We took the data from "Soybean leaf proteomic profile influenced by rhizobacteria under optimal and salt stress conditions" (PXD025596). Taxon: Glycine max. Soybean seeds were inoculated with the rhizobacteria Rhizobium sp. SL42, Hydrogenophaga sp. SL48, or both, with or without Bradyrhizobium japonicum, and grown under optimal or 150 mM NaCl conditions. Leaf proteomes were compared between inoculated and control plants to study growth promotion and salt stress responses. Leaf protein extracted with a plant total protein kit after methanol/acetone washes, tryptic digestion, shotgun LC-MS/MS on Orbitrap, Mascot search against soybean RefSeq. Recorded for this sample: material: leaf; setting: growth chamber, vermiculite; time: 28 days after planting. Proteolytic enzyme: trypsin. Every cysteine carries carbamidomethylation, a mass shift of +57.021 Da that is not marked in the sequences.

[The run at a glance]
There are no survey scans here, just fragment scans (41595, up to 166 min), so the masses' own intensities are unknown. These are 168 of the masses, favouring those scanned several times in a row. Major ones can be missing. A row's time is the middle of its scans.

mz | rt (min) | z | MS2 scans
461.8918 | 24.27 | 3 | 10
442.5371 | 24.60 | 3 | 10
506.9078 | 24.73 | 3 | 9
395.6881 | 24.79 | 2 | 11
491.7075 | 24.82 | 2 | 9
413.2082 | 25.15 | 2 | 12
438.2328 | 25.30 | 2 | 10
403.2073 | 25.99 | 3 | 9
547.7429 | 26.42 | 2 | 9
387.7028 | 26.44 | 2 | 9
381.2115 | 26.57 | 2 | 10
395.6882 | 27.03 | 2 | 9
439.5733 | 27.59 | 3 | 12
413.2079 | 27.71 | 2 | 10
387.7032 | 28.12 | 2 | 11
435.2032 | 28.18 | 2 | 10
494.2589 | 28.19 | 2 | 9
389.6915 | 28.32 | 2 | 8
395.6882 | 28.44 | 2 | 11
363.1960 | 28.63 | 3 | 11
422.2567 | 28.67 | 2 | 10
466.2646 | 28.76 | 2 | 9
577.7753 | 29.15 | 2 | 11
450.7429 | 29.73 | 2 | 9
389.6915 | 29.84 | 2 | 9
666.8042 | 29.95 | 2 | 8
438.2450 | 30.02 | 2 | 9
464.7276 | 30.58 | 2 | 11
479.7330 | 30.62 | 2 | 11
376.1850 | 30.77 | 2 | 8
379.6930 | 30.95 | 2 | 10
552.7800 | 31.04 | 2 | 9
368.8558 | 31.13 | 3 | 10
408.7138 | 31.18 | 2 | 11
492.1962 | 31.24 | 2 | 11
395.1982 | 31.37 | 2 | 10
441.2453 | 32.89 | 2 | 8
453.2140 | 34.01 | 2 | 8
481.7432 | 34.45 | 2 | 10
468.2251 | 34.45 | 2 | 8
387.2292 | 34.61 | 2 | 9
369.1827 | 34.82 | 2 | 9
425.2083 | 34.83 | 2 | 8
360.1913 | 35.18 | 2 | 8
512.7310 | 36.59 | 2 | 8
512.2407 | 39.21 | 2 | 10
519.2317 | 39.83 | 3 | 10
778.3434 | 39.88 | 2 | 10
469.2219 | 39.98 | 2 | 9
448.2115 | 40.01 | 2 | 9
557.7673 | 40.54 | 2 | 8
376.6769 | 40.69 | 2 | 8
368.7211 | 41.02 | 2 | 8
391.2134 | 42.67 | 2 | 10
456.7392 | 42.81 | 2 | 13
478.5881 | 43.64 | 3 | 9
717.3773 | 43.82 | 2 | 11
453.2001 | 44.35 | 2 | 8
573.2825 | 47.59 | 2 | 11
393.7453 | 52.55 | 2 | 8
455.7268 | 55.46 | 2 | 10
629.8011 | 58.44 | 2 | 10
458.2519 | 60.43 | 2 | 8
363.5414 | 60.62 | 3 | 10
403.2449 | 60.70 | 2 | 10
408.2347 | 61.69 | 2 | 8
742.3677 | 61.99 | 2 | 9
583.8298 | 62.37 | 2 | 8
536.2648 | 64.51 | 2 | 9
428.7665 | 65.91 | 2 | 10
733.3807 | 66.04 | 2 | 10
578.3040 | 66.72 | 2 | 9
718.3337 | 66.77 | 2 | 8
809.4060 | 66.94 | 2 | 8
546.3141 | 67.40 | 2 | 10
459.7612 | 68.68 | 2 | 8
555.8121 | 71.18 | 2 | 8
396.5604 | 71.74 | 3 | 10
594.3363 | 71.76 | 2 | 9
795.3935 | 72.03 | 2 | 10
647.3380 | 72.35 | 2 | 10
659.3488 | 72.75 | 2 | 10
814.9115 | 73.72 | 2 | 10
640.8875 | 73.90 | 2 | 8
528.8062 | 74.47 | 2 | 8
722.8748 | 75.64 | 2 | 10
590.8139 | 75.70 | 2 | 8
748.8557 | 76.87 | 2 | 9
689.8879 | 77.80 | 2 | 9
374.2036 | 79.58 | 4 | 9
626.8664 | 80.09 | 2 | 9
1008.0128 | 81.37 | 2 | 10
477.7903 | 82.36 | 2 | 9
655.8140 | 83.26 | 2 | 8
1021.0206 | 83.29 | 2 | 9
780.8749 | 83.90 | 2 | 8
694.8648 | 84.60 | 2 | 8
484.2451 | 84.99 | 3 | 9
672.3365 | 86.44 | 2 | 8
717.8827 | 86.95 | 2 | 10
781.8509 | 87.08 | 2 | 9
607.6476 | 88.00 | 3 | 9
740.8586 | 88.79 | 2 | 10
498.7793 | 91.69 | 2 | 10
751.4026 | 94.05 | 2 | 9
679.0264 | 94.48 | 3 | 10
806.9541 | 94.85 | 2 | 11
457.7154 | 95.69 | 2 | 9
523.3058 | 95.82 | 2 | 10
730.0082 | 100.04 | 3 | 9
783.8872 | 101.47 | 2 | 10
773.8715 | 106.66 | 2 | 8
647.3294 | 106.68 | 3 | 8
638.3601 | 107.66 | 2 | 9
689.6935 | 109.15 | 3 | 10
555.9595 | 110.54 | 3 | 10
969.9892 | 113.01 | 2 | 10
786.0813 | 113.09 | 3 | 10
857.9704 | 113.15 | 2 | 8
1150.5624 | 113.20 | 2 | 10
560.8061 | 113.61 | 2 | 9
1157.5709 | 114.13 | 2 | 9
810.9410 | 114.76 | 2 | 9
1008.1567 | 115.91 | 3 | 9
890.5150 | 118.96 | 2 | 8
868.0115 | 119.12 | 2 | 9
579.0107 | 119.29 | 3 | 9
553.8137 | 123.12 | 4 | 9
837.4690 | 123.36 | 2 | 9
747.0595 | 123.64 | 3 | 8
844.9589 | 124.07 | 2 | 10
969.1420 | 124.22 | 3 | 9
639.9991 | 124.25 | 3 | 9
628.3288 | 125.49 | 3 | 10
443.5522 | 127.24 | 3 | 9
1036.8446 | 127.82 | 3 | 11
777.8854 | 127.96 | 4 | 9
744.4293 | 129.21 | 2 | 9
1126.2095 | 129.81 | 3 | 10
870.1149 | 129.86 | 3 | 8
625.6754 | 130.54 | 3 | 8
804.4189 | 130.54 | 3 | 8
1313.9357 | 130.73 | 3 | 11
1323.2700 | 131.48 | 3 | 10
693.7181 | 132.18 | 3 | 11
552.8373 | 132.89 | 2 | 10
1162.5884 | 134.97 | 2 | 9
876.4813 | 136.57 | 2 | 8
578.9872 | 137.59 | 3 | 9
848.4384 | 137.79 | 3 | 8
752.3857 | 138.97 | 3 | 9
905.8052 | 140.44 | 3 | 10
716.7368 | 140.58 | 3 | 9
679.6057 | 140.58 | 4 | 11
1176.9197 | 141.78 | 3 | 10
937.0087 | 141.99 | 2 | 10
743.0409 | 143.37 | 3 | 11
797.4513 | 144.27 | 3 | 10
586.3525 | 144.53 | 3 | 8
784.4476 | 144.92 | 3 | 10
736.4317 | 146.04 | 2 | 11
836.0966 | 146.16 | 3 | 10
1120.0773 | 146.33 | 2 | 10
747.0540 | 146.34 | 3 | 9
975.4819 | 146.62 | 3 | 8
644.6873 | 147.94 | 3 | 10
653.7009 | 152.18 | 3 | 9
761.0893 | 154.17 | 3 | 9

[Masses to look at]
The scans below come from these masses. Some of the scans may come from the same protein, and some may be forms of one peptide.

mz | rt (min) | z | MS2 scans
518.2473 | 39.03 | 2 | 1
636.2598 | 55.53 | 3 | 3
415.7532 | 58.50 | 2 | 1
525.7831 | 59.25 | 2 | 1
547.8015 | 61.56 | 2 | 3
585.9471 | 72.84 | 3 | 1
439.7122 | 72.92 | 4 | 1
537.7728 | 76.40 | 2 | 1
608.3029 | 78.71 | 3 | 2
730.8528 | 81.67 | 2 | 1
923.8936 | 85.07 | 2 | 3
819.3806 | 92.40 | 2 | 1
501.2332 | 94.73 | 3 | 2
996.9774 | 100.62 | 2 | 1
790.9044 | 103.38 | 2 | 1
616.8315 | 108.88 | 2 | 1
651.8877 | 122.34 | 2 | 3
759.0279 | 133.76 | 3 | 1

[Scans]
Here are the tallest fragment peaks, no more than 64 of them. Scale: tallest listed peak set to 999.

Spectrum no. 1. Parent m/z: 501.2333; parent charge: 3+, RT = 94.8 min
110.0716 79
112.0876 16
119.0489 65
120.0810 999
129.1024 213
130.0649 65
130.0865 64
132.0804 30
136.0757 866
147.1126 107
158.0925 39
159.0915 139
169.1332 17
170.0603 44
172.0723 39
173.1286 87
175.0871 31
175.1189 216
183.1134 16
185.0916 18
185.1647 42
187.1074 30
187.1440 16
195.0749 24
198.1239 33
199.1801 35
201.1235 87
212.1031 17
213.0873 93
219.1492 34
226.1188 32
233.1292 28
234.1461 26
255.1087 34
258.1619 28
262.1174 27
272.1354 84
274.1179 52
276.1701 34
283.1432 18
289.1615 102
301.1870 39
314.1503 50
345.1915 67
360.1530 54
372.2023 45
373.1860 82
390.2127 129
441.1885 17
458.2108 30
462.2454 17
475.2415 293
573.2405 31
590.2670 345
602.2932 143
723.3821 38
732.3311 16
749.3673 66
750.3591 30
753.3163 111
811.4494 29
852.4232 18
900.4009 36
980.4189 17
Fragment annotation: {"112.09": "R-NH3 immonium", "120.08": "F immonium", "136.08": "Y immonium", "158.09": "y1-NH3", "159.09": "W immonium", "175.12": "y1", "185.09": "PD-CO internal", "212.10": "NP internal", "213.09": "PD internal", "258.16": "b2-H2O", "262.12": "FN internal", "272.14": "y2-NH3", "276.17": "b2", "289.16": "y2", "360.15": "PDF internal", "372.20": "b3-H2O", "373.19": "b3-NH3", "390.21": "b3", "458.21": "y3-NH3", "475.24": "y3", "573.24": "y4-NH3", "590.27": "y4", "602.29": "b5", "732.33": "b6-NH3", "749.37": "b6", "900.40": "y6"}
Candidate sequences:
1. KFNPDFYDWNR (prob. 0.99)
Source protein: Pectin acetylesterase (LOC100781246, I1MMH5)

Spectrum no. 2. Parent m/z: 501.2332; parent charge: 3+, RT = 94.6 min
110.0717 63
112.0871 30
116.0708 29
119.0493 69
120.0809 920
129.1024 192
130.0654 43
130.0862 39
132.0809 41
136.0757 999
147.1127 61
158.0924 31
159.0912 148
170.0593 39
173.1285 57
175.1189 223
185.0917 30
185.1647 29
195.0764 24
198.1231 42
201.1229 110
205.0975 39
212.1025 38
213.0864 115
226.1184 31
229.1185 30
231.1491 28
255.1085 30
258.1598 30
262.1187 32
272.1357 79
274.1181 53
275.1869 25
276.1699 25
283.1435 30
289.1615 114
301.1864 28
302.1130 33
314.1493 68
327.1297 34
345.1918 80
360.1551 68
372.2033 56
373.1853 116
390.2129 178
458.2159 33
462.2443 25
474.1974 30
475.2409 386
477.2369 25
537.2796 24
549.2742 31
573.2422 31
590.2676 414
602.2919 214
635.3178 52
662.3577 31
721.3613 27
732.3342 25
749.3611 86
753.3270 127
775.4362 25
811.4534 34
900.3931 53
The same precursor as scan 1 and at about the same time. Recurring here: scan 1's b3, b5, b6, y1, y2, y3, y4 and y6.
Fragment annotation: {"112.09": "R-NH3 immonium", "120.08": "F immonium", "136.08": "Y immonium", "158.09": "y1-NH3", "159.09": "W immonium", "175.12": "y1", "185.09": "PD-CO internal", "212.10": "NP internal", "213.09": "PD internal", "258.16": "b2-H2O", "262.12": "FN internal", "272.14": "y2-NH3", "274.12": "DW-CO internal", "276.17": "b2", "289.16": "y2", "302.11": "DW internal", "327.13": "NPD internal", "360.16": "PDF internal", "372.20": "b3-H2O", "373.19": "b3-NH3", "390.21": "b3", "458.22": "y3-NH3", "474.20": "FNPD internal", "475.24": "y3", "573.24": "y4-NH3", "590.27": "y4", "602.29": "b5", "721.36": "a6", "732.33": "b6-NH3", "749.36": "b6", "753.33": "y5", "900.39": "y6"}
Candidate sequences:
1. KFNPDFYDWNR (prob. 0.99)
Source protein: Pectin acetylesterase (LOC100781246, I1MMH5)

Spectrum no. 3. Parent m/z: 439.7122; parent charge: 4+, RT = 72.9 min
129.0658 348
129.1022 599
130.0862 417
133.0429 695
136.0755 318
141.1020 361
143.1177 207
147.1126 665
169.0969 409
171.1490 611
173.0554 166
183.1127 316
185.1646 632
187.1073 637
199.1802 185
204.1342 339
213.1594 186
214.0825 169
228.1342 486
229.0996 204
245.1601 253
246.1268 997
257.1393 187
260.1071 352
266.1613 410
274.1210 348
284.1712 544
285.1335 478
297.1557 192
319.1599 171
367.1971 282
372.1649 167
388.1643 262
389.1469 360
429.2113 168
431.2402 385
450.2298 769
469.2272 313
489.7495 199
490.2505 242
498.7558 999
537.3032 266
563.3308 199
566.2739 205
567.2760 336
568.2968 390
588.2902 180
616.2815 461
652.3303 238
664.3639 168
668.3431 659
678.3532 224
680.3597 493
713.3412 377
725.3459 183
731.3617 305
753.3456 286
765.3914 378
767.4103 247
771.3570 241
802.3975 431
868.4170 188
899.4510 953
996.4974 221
Fragment annotation: {"129.07": "b2", "129.10": "y1-H2O", "130.09": "y1-NH3", "133.04": "C(cam) immonium", "136.08": "Y immonium", "147.11": "y1", "228.13": "b3", "266.16": "y2-H2O", "284.17": "y2", "372.16": "AYH internal", "388.16": "b4", "389.15": "CLD internal", "429.21": "PPAY internal", "431.24": "y3", "450.23": "y7 2+", "498.76": "y8 2+", "566.27": "PPAYH internal", "568.30": "y4", "616.28": "b6", "713.34": "PPAYHF internal", "731.36": "y5", "753.35": "PAYHFH internal", "802.40": "y6", "899.45": "y7", "996.50": "y8"}
Candidate sequences:
1. GAVCLDGSPPAYHFHK (prob. 0.99)
Source protein: Pectin acetylesterase (LOC100781246, I1MMH5)

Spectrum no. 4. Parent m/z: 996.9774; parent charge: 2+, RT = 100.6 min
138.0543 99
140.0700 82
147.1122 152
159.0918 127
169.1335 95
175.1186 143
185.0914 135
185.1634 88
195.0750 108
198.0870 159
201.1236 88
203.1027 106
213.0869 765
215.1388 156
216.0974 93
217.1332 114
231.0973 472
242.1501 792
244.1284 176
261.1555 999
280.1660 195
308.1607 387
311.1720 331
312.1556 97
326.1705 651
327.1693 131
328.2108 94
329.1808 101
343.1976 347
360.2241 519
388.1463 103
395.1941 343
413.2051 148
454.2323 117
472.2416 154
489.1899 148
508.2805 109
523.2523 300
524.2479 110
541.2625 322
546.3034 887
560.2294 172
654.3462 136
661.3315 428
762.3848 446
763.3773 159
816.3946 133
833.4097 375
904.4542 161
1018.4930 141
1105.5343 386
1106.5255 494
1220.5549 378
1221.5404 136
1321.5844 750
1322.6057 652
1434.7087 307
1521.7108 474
Fragment annotation: {"147.11": "y1", "159.09": "W immonium", "198.09": "QS-H2O internal", "201.12": "SL internal", "203.10": "a2", "213.09": "b2-H2O", "215.14": "TL internal", "216.10": "QS internal", "231.10": "b2", "242.15": "LQ internal", "244.13": "y2-NH3", "261.16": "y2", "311.17": "LQS-H2O internal", "326.17": "b3-H2O", "329.18": "LQS internal", "343.20": "y3-NH3", "360.22": "y3", "388.15": "DSNA internal", "454.23": "b4-H2O", "472.24": "b4", "541.26": "b5-H2O", "546.30": "y4", "654.35": "b6-H2O", "661.33": "y5", "762.38": "y6", "816.39": "y7-NH3", "833.41": "y7", "904.45": "y8", "1018.49": "y9", "1105.53": "y10", "1220.55": "y11", "1321.58": "y12", "1434.71": "y13", "1521.71": "y14"}
Candidate sequences:
1. ETLQSLTDSNAATDWVNK (prob. 0.99)
Source protein: glucan endo-1,3-beta-D-glucosidase (LOC100775292, I1LPC9)

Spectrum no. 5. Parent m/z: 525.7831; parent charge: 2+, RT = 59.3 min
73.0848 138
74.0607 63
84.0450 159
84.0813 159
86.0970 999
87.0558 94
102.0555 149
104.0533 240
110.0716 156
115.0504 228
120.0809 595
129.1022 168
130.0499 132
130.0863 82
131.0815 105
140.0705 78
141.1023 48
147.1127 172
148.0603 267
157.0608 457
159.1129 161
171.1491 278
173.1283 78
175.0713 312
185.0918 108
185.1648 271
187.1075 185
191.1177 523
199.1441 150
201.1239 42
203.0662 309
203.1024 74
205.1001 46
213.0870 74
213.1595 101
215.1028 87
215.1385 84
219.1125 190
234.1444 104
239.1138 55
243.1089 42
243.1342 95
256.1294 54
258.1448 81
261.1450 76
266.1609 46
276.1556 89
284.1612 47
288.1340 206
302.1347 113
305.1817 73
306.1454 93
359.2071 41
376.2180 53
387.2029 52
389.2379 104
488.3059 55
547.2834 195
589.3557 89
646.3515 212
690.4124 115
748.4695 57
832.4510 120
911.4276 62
Fragment annotation: {"84.08": "K-NH3 immonium", "87.06": "N immonium", "120.08": "F immonium", "129.10": "y1-H2O", "130.09": "y1-NH3", "147.11": "y1", "191.12": "a2", "219.11": "b2", "234.14": "y2", "243.11": "GNA internal", "288.13": "b3-H2O", "305.18": "y3", "306.15": "b3", "376.22": "y4", "387.20": "b4-H2O", "547.28": "y6", "646.35": "y7", "832.45": "y9"}
Candidate sequences:
1. AFSVVGNAASK (prob. 0.99)
Source protein: Pectin acetylesterase (LOC100781246, I1MMH5)

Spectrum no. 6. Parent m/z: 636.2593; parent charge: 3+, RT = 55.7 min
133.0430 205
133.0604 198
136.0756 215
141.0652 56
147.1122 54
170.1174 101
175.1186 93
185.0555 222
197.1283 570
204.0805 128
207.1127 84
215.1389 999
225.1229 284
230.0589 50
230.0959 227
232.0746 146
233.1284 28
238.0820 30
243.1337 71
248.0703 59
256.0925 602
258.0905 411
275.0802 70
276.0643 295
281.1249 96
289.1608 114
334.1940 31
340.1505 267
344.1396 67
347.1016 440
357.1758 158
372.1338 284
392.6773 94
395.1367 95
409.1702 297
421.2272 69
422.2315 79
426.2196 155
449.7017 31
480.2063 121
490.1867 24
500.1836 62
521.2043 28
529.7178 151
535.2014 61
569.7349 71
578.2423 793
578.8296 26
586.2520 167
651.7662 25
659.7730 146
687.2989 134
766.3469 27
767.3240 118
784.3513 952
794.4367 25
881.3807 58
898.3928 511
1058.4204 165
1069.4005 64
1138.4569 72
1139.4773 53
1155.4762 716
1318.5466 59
Fragment annotation: {"133.04": "C(cam) immonium", "136.08": "Y immonium", "175.12": "y1", "204.08": "CA-CO internal", "215.14": "a2", "225.12": "b2-H2O", "230.10": "PC-CO internal", "232.07": "CA internal", "243.13": "b2", "248.07": "DC-CO internal", "258.09": "PC internal", "275.08": "CN internal", "276.06": "DC internal", "289.16": "y2", "340.15": "b3-H2O", "347.10": "DCA internal", "372.13": "PCN internal", "392.68": "y6 2+", "395.14": "CAY internal", "426.22": "y3", "449.70": "y7 2+", "500.18": "b4-H2O", "521.20": "y8-NH3 2+", "529.72": "y8 2+", "578.24": "y9 2+", "586.25": "y4", "659.77": "y10 2+", "687.30": "y5", "766.35": "y6-H2O", "767.32": "y6-NH3", "784.35": "y6", "898.39": "y7", "1058.42": "y8", "1138.46": "y9-NH3", "1155.48": "y9", "1318.55": "y10"}
Candidate sequences:
1. EIDCAYPCNPTCHNR (prob. 0.99)
Source protein: Pectin acetylesterase (LOC100781246, I1MMH5)

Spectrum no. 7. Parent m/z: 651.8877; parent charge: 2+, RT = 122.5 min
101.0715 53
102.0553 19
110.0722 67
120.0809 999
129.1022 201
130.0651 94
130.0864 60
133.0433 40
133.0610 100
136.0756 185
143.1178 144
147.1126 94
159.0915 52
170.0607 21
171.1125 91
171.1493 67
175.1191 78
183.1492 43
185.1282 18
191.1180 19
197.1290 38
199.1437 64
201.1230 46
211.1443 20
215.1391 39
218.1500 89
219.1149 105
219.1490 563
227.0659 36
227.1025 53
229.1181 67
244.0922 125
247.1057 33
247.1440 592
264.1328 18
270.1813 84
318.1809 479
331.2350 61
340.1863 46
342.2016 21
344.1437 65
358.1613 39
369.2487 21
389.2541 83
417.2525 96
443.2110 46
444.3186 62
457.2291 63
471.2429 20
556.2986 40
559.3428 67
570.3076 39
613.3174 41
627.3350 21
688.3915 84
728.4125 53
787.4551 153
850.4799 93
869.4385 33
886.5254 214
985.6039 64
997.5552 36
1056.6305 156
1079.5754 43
Fragment annotation: {"102.06": "E immonium", "120.08": "F immonium", "129.10": "y1-H2O", "130.09": "y1-NH3", "143.12": "AV-CO internal", "147.11": "y1", "171.11": "AV internal", "171.15": "VV-CO internal", "185.13": "LA internal", "191.12": "FA-CO internal", "199.14": "VV internal", "201.12": "y2-NH3", "218.15": "y2", "219.11": "FA internal", "219.15": "a2", "229.12": "VE internal", "247.14": "b2", "270.18": "AVV internal", "318.18": "b3", "331.24": "y3", "342.20": "DLL internal", "344.14": "VED internal", "358.16": "EDL internal", "369.25": "AVVV internal", "389.25": "a4", "417.25": "b4", "443.21": "VVED internal", "444.32": "y4", "457.23": "VEDL internal", "471.24": "EDLL internal", "559.34": "y5", "688.39": "y6", "787.46": "y7", "886.53": "y8", "985.60": "y9", "1056.63": "y10"}
Candidate sequences:
1. VFAVVVEDLLAK (prob. 0.99)
Source protein: Pectin acetylesterase (LOC100781246, I1MMH5)

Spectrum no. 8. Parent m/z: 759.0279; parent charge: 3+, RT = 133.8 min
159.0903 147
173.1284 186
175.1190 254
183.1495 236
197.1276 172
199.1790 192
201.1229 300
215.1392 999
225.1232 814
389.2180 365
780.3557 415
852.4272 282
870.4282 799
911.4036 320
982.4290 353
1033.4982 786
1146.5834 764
Fragment annotation: {"173.13": "SI-CO internal", "201.12": "SI internal", "389.22": "y3", "780.36": "y6", "852.43": "b8-H2O", "870.43": "b8", "911.40": "y7", "982.43": "y8", "1033.50": "b9", "1146.58": "b10"}
Candidate sequences:
1. RPGESIETYLFAMFDENQK (prob. 0.90)
Source protein: glucan endo-1,3-beta-D-glucosidase (LOC100775292, I1LPC9)

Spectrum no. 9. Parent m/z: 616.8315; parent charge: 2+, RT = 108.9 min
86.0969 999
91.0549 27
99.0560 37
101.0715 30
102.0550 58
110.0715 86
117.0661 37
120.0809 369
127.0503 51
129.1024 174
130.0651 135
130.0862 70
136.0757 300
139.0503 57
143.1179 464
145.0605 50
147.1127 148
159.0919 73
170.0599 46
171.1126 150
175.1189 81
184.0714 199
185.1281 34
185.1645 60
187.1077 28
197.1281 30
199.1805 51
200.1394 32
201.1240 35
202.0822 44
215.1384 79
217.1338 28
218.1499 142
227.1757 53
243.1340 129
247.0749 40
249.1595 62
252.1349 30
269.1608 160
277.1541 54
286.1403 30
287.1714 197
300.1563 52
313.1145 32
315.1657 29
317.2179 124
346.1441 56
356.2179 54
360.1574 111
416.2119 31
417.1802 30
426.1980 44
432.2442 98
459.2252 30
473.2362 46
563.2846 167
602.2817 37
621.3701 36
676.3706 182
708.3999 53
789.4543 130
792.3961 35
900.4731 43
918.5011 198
Fragment annotation: {"86.10": "L/I immonium", "102.06": "E immonium", "117.07": "a2", "127.05": "b2-H2O", "129.10": "y1-H2O", "130.09": "y1-NH3", "143.12": "GI-CO internal", "145.06": "b2", "147.11": "y1", "171.11": "GI internal", "184.07": "b3-H2O", "199.18": "LI-CO internal", "200.14": "y2-H2O", "201.12": "y2-NH3", "202.08": "b3", "215.14": "IE-CO internal", "218.15": "y2", "227.18": "LI internal", "243.13": "IE internal", "247.07": "MD internal", "286.14": "DVA internal", "287.17": "a4", "300.16": "GIE internal", "315.17": "b4", "317.22": "y3", "346.14": "MDV internal", "356.22": "IEL internal", "360.16": "IMD internal", "417.18": "MDVA internal", "426.20": "b5-H2O", "432.24": "y4", "459.23": "IMDV internal", "563.28": "y5", "676.37": "y6", "789.45": "y7", "918.50": "y8"}
Candidate sequences:
1. GSGIELIMDVAK (prob. 0.99)
Source protein: glucan endo-1,3-beta-D-glucosidase (LOC100775292, I1LPC9)

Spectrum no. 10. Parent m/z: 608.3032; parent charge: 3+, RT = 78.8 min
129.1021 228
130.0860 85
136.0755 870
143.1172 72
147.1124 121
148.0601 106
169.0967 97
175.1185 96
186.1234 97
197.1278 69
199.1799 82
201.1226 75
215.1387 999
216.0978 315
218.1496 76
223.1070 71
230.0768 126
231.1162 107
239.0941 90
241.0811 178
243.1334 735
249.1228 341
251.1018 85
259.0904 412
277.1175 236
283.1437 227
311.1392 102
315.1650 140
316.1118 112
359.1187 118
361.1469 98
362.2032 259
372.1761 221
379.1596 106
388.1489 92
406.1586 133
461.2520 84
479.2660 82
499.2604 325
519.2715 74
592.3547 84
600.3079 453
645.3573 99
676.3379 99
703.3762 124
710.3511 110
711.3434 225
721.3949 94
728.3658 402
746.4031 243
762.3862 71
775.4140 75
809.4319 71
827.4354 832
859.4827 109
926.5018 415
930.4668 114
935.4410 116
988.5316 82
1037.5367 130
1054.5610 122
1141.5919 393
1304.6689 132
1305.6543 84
Fragment annotation: {"129.10": "y1-H2O", "130.09": "y1-NH3", "136.08": "Y immonium", "147.11": "y1", "201.12": "y2-NH3", "215.14": "a2", "216.10": "SQ internal", "218.15": "y2", "223.11": "YS-CO internal", "241.08": "EE-H2O internal", "243.13": "b2", "249.12": "EF-CO internal", "251.10": "YS internal", "259.09": "EE internal", "277.12": "EF internal", "283.14": "FY-CO internal", "311.14": "FY internal", "315.17": "SQV internal", "361.15": "YSQ-H2O internal", "362.20": "y4", "372.18": "b3", "379.16": "YSQ internal", "388.15": "EEF-H2O internal", "406.16": "EEF internal", "499.26": "y5", "519.27": "y10-NH3 2+", "600.31": "y6", "710.35": "y7-H2O", "711.34": "y7-NH3", "728.37": "y7", "809.43": "y8-H2O", "827.44": "y8", "926.50": "y9", "1037.54": "y10-NH3", "1054.56": "y10", "1141.59": "y11"}
Candidate sequences:
1. IEEFYSQVVQTHGSAK (prob. 0.99)
Source protein: Pectin acetylesterase (LOC100781246, I1MMH5)

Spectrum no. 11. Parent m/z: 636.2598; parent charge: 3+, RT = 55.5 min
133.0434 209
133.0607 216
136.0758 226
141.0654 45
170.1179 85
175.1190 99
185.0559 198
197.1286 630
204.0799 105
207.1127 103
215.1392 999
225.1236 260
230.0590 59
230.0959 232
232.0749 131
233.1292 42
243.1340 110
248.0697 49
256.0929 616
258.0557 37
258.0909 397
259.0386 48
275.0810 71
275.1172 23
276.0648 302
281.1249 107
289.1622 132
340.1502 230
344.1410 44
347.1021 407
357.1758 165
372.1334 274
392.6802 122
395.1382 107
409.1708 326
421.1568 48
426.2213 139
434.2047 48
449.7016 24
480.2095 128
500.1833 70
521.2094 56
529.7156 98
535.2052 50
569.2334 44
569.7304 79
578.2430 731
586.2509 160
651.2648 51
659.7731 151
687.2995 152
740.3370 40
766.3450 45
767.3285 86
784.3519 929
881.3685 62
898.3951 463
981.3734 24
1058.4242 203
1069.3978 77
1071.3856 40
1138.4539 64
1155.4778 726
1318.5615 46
The same precursor as scan 6 and at about the same time. Recurring here: scan 6's y6 2+, y7, y7 2+, y8, y8 2+, y9, y9 2+ and y10 2+.
Fragment annotation: {"133.04": "C(cam) immonium", "136.08": "Y immonium", "175.12": "y1", "204.08": "CA-CO internal", "215.14": "a2", "225.12": "b2-H2O", "230.10": "PC-CO internal", "232.07": "CA internal", "243.13": "b2", "248.07": "DC-CO internal", "258.09": "PC internal", "275.08": "CN internal", "276.06": "DC internal", "289.16": "y2", "340.15": "b3-H2O", "347.10": "DCA internal", "372.13": "PCN internal", "392.68": "y6 2+", "395.14": "CAY internal", "421.16": "YPC internal", "426.22": "y3", "449.70": "y7 2+", "500.18": "b4-H2O", "529.72": "y8 2+", "569.73": "y9-NH3 2+", "578.24": "y9 2+", "586.25": "y4", "651.26": "y10-NH3 2+", "659.77": "y10 2+", "687.30": "y5", "766.35": "y6-H2O", "767.33": "y6-NH3", "784.35": "y6", "881.37": "y7-NH3", "898.40": "y7", "1058.42": "y8", "1138.45": "y9-NH3", "1155.48": "y9"}
Candidate sequences:
1. EIDCAYPCNPTCHNR (prob. 0.99)
Source protein: Pectin acetylesterase (LOC100781246, I1MMH5)

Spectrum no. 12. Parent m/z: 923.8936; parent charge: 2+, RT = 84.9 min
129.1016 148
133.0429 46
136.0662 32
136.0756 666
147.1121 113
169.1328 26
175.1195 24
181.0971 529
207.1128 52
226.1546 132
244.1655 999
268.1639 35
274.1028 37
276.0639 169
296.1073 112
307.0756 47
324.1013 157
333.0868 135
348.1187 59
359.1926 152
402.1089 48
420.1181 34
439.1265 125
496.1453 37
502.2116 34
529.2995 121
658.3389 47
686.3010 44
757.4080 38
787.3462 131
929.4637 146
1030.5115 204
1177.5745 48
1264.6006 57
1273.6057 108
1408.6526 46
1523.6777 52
Fragment annotation: {"129.10": "y1-H2O", "133.04": "C(cam) immonium", "136.08": "Y immonium", "147.11": "y1", "226.15": "y2-H2O", "244.17": "y2", "274.10": "TGD internal", "276.06": "CD internal", "296.11": "a2", "324.10": "b2", "333.09": "CDG internal", "359.19": "y3", "420.12": "CDGS internal", "439.13": "b3", "496.15": "b4", "529.30": "y5", "658.34": "y6", "757.41": "y7", "929.46": "y9", "1030.51": "y10", "1177.57": "y11", "1264.60": "y12", "1408.65": "y14", "1523.68": "y15"}
Candidate sequences:
1. YCDGSSFTGDVEAVDPK (prob. 0.99)
Source protein: Pectin acetylesterase (LOC100781246, I1MMH5)

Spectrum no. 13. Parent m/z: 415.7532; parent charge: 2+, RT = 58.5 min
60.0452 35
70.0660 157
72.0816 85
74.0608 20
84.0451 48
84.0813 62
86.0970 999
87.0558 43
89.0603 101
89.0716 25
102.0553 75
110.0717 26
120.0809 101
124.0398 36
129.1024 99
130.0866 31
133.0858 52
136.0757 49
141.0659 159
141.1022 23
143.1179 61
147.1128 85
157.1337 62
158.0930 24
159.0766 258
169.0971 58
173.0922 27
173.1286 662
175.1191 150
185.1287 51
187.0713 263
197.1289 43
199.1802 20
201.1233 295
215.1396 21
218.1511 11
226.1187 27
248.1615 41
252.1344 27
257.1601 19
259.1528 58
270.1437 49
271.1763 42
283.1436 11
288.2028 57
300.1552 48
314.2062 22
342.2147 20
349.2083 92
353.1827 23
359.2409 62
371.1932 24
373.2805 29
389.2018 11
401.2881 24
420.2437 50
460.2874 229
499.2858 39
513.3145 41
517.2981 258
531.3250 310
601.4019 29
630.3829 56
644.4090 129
Fragment annotation: {"60.05": "a1", "70.07": "P immonium", "74.06": "T immonium", "84.08": "K-NH3 immonium", "86.10": "L/I immonium", "129.10": "y1-H2O", "130.09": "y1-NH3", "141.10": "PA-CO internal", "147.11": "y1", "169.10": "PA internal", "173.09": "AT internal", "173.13": "a2", "201.12": "b2", "248.16": "y2", "252.13": "PAT-H2O internal", "259.15": "y5 2+", "270.14": "PAT internal", "314.21": "b3", "349.21": "y3", "420.24": "y4", "499.29": "y5-H2O", "517.30": "y5", "630.38": "y6"}
Candidate sequences:
1. SLLPATTK (prob. 0.99)
Source protein: Pectin acetylesterase (LOC100781246, I1MMH5)
Probably co-isolated: GELATALR/2 at m/z 415.74, with y1 175.12, b2 187.07, y2 288.20, b3 300.16, y3 359.24, b4 371.19, y4 460.29, y5 531.33, y6 644.41

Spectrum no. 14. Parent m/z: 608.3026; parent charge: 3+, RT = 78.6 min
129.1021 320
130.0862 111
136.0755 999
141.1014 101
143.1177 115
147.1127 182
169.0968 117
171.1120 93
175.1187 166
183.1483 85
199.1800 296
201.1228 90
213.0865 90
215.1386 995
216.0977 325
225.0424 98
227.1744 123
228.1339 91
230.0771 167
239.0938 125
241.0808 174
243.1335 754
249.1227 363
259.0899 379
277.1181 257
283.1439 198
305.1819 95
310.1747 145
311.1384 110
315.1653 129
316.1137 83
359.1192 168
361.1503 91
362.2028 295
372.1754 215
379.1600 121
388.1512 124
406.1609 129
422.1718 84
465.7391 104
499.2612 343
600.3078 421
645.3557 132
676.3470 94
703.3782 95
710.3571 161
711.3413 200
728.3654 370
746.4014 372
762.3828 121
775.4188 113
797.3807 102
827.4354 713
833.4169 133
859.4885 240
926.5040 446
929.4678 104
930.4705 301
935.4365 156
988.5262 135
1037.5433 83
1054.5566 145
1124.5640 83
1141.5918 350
The same precursor as scan 10 and at about the same time. Recurring here: that scan's y4, y5, y6, y7, y8, y9, y10 and y11.
Fragment annotation: {"129.10": "y1-H2O", "130.09": "y1-NH3", "136.08": "Y immonium", "147.11": "y1", "201.12": "y2-NH3", "215.14": "a2", "216.10": "SQ internal", "228.13": "QV internal", "241.08": "EE-H2O internal", "243.13": "b2", "249.12": "EF-CO internal", "259.09": "EE internal", "277.12": "EF internal", "283.14": "FY-CO internal", "305.18": "y3", "311.14": "FY internal", "315.17": "SQV internal", "361.15": "YSQ-H2O internal", "362.20": "y4", "372.18": "b3", "379.16": "YSQ internal", "388.15": "EEF-H2O internal", "406.16": "EEF internal", "499.26": "y5", "600.31": "y6", "710.36": "y7-H2O", "711.34": "y7-NH3", "728.37": "y7", "827.44": "y8", "926.50": "y9", "1037.54": "y10-NH3", "1054.56": "y10", "1124.56": "y11-NH3", "1141.59": "y11"}
Candidate sequences:
1. IEEFYSQVVQTHGSAK (prob. 0.99)
Source protein: Pectin acetylesterase (LOC100781246, I1MMH5)

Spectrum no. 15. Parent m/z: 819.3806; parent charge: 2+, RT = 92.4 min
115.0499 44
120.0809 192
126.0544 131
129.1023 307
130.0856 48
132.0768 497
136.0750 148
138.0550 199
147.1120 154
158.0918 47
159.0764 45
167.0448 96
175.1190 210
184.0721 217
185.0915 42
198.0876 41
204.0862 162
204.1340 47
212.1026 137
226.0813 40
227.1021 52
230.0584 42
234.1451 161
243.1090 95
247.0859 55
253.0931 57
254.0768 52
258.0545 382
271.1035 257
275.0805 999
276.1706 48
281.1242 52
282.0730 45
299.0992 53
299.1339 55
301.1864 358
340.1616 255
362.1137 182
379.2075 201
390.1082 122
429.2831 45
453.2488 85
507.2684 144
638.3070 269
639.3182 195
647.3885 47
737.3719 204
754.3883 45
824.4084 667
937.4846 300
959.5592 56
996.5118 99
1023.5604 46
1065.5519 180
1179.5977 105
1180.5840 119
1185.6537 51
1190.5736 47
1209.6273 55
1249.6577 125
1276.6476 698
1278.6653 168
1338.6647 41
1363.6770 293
Fragment annotation: {"120.08": "F immonium", "158.09": "y1-NH3", "175.12": "y1", "185.09": "SP internal", "212.10": "PN internal", "243.11": "NQ internal", "247.09": "a2", "258.05": "b2-NH3", "275.08": "b2", "281.12": "SPN-H2O internal", "299.13": "SPN internal", "340.16": "PNQ internal", "362.11": "b3", "379.21": "y3", "453.25": "PNQL internal", "507.27": "y4", "638.31": "y5", "737.37": "y6", "824.41": "y7", "937.48": "y8", "1065.55": "y9", "1179.60": "y10", "1276.65": "y11", "1363.68": "y12"}
Candidate sequences:
1. NCSPNQLSVMQGFR (prob. 0.99)
Source protein: Pectin acetylesterase (LOC100781246, I1MMH5)

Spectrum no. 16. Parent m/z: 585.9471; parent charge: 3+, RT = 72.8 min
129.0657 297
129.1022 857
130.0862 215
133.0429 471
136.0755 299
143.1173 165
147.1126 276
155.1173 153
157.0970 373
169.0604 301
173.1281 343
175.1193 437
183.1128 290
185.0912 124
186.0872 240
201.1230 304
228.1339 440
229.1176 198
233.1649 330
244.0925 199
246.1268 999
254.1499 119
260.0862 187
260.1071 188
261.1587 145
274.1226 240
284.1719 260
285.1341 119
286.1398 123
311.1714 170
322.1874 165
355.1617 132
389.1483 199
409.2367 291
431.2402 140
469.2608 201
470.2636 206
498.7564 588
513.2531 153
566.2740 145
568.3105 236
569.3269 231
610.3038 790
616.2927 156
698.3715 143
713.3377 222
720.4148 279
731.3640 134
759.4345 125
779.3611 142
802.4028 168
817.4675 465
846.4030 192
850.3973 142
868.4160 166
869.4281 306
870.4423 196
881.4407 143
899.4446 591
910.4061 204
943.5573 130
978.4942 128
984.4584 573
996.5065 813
The same neutral mass as scan 3, at another charge and at about the same time. Recurring here: that scan's y1, y2, y3, y5, y6, y7, y8 and y8 2+.
Fragment annotation: {"129.07": "b2", "129.10": "y1-H2O", "130.09": "y1-NH3", "133.04": "C(cam) immonium", "136.08": "Y immonium", "147.11": "y1", "228.13": "b3", "260.09": "DGS internal", "284.17": "y2", "286.14": "LDG internal", "389.15": "CLD internal", "431.24": "y3", "498.76": "y8 2+", "566.27": "PPAYH internal", "616.29": "PAYHF internal", "713.34": "PPAYHF internal", "731.36": "y5", "802.40": "y6", "899.44": "y7", "996.51": "y8"}
Candidate sequences:
1. GAVCLDGSPPAYHFHK (prob. 0.99)
Source protein: Pectin acetylesterase (LOC100781246, I1MMH5)

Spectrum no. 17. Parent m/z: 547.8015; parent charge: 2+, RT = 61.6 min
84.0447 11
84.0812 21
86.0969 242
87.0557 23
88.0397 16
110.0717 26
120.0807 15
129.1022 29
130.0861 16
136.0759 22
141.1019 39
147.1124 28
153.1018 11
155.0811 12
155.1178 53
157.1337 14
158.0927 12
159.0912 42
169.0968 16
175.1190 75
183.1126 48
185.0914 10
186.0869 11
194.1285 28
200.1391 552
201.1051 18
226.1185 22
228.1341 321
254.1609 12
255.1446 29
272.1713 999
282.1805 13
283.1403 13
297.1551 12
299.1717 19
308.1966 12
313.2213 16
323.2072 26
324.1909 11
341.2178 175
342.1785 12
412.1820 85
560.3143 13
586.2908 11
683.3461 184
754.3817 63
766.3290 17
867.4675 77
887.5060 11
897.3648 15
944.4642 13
Fragment annotation: {"86.10": "L/I immonium", "87.06": "a1", "88.04": "D immonium", "141.10": "AP-CO internal", "155.08": "PG internal", "158.09": "y1-NH3", "169.10": "AP internal", "175.12": "y1", "200.14": "a2", "226.12": "APG internal", "228.13": "b2", "254.16": "y2-H2O", "255.14": "y2-NH3", "272.17": "y2", "282.18": "LAP internal", "297.16": "APGA internal", "313.22": "a3", "323.21": "b3-H2O", "324.19": "b3-NH3", "341.22": "b3", "342.18": "y7 2+", "412.18": "PGAAD internal", "586.29": "y6", "683.35": "y7", "754.38": "y8", "867.47": "y9"}
Candidate sequences:
1. NILAPGAADPR (prob. 0.99)
Source protein: Pectin acetylesterase (LOC100781246, I1MMH5)

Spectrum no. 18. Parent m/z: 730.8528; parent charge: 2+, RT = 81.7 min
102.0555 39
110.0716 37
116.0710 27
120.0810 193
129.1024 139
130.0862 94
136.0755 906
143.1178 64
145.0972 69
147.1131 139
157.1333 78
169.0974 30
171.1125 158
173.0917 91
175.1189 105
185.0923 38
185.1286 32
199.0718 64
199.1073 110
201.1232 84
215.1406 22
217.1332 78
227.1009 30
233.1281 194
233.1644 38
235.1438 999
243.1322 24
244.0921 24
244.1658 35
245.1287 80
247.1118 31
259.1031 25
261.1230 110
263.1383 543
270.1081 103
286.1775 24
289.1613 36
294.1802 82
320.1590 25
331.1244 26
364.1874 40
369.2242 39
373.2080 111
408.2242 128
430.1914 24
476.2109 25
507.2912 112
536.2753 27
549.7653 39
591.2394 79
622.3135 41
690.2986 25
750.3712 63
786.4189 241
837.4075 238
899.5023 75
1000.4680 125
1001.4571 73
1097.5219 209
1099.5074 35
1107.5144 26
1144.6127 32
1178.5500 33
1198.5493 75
Fragment annotation: {"120.08": "F immonium", "129.10": "y1-H2O", "130.09": "y1-NH3", "136.08": "Y immonium", "147.11": "y1", "171.11": "TP-CO internal", "199.11": "TP internal", "201.12": "VT internal", "233.13": "PY-CO internal", "235.14": "a2", "244.09": "QD internal", "245.13": "b2-H2O", "261.12": "PY internal", "263.14": "b2", "294.18": "y2", "331.12": "SQD internal", "364.19": "b3", "408.22": "y3", "430.19": "SQDV internal", "476.21": "PYSQ internal", "507.29": "y4", "591.24": "PYSQD internal", "622.31": "y5", "750.37": "y6", "837.41": "y7", "1000.47": "y8", "1097.52": "y9"}
Candidate sequences:
1. YVTPYSQDVNFK (prob. 0.90)
Source protein: glucan endo-1,3-beta-D-glucosidase (LOC100775292, I1LPC9)

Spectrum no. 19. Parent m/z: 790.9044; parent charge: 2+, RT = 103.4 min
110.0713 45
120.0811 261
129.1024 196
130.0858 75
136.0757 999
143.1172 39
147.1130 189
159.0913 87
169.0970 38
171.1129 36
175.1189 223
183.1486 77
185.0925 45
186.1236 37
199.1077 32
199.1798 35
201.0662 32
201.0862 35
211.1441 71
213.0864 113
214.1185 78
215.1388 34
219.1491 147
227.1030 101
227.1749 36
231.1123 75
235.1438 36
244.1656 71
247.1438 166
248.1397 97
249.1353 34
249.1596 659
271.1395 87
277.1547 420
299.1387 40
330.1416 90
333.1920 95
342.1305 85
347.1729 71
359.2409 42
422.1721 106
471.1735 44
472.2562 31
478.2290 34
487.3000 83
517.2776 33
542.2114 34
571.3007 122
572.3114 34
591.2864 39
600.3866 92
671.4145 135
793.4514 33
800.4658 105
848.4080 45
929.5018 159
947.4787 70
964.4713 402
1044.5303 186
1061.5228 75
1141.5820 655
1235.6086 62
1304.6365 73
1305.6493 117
Fragment annotation: {"136.08": "Y immonium", "175.12": "y1", "185.09": "PD-CO internal", "201.09": "EA internal", "213.09": "PD internal", "249.16": "a2", "277.15": "b2", "342.13": "PDE internal", "359.24": "y3", "471.17": "PDEE internal", "487.30": "y4", "542.21": "PDEEA internal", "571.30": "y10 2+", "600.39": "y5", "671.41": "y6", "800.47": "y7", "929.50": "y8", "1044.53": "y9", "1141.58": "y10", "1304.64": "y11", "1305.65": "y11 13C"}
Candidate sequences:
1. IYYPDEEALQALR (prob. 0.99)
Source protein: glucan endo-1,3-beta-D-glucosidase (LOC100775292, I1LPC9)

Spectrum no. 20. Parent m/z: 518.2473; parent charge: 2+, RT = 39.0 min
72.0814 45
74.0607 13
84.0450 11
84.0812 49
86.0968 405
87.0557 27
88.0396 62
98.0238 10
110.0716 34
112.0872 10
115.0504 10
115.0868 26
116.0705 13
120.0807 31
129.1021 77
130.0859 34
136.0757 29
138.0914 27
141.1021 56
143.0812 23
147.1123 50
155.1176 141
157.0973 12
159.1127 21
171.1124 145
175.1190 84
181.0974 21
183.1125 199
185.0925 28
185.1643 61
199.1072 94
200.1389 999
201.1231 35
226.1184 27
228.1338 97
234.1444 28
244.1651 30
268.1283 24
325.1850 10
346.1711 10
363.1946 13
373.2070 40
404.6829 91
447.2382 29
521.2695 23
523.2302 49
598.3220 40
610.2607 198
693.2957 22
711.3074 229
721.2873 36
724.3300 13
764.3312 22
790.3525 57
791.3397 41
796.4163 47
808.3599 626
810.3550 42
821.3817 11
Fragment annotation: {"74.06": "T immonium", "86.10": "L/I immonium", "87.06": "a1", "112.09": "R-NH3 immonium", "171.11": "PT-CO internal", "175.12": "y1", "181.10": "PT-H2O internal", "199.11": "PT internal", "200.14": "a2", "228.13": "b2", "325.19": "b3", "346.17": "y3-NH3", "363.19": "y3", "404.68": "y7 2+", "523.23": "y4", "610.26": "y5", "693.30": "y6-H2O", "711.31": "y6", "790.35": "y7-H2O", "791.34": "y7-NH3", "808.36": "y7"}
Candidate sequences:
1. NLPTSCTSR (prob. 0.99)
Source protein: Pectin acetylesterase (LOC100781246, I1MMH5)

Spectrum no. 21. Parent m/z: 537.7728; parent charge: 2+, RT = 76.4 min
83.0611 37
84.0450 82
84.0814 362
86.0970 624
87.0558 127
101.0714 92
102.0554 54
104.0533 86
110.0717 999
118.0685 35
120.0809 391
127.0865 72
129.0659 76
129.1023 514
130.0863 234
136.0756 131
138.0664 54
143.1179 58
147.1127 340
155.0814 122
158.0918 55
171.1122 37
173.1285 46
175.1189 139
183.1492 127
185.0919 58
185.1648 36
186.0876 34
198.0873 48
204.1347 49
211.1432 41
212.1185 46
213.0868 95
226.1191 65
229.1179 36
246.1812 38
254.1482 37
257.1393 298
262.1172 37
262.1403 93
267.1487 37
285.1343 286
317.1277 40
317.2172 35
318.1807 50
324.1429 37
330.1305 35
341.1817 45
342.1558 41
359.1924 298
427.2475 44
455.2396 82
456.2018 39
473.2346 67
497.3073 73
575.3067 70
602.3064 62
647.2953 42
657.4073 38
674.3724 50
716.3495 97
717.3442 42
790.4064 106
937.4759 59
Fragment annotation: {"84.08": "K-NH3 immonium", "86.10": "L/I immonium", "87.06": "N immonium", "110.07": "H immonium", "120.08": "F immonium", "129.10": "y1-H2O", "130.09": "y1-NH3", "143.12": "GL-CO internal", "147.11": "y1", "171.11": "GL internal", "185.09": "PD-CO internal", "213.09": "PD internal", "257.14": "a2", "262.12": "FN internal", "262.14": "y2", "285.13": "b2", "318.18": "FGL internal", "324.14": "b3-H2O", "341.18": "y3-H2O", "342.16": "b3", "359.19": "y3", "427.25": "a4", "455.24": "b4", "473.23": "y4", "602.31": "b5", "716.35": "b6", "790.41": "y7", "937.48": "y8"}
Candidate sequences:
1. HFGLFNPDK (prob. 0.98)
Source protein: glucan endo-1,3-beta-D-glucosidase (LOC100775292, I1LPC9)

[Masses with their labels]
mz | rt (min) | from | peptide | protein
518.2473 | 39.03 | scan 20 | NLPTSCTSR | Pectin acetylesterase (I1MMH5)
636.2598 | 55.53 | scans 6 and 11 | EIDCAYPCNPTCHNR | Pectin acetylesterase (I1MMH5)
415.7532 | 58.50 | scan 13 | SLLPATTK | Pectin acetylesterase (I1MMH5)
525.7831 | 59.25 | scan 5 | AFSVVGNAASK | Pectin acetylesterase (I1MMH5)
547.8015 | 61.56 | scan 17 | NILAPGAADPR | Pectin acetylesterase (I1MMH5)
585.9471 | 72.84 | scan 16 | GAVCLDGSPPAYHFHK | Pectin acetylesterase (I1MMH5)
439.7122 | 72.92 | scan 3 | GAVCLDGSPPAYHFHK | Pectin acetylesterase (I1MMH5)
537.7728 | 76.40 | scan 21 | HFGLFNPDK | glucan endo-1,3-beta-D-glucosidase (I1LPC9)
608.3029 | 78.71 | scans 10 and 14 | IEEFYSQVVQTHGSAK | Pectin acetylesterase (I1MMH5)
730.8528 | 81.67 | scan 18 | YVTPYSQDVNFK | glucan endo-1,3-beta-D-glucosidase (I1LPC9)
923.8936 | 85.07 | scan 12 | YCDGSSFTGDVEAVDPK | Pectin acetylesterase (I1MMH5)
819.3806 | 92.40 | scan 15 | NCSPNQLSVMQGFR | Pectin acetylesterase (I1MMH5)
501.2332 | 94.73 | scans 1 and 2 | KFNPDFYDWNR | Pectin acetylesterase (I1MMH5)
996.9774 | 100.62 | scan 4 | ETLQSLTDSNAATDWVNK | glucan endo-1,3-beta-D-glucosidase (I1LPC9)
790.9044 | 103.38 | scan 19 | IYYPDEEALQALR | glucan endo-1,3-beta-D-glucosidase (I1LPC9)
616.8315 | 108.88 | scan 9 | GSGIELIMDVAK | glucan endo-1,3-beta-D-glucosidase (I1LPC9)
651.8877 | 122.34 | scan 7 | VFAVVVEDLLAK | Pectin acetylesterase (I1MMH5)
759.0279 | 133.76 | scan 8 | RPGESIETYLFAMFDENQK | glucan endo-1,3-beta-D-glucosidase (I1LPC9)

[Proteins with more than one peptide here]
- Scans 1, 2, 3, 5, 6, 7, 10, 11, 12, 13, 14, 15, 16, 17 and 20: 11 peptides of Pectin acetylesterase (LOC100781246, I1MMH5). These scans cover residues 54-69, 123-133, 138-154, 164-175, 204-211, 233-257, 291-301, 313-326, 332-342 and 390-404 of its 414 residues.
- Scans 4, 8, 9, 18, 19 and 21: 6 peptides of glucan endo-1,3-beta-D-glucosidase (LOC100775292, I1LPC9). These scans cover residues 51-105, 283-301 and 309-317 of its 326 residues.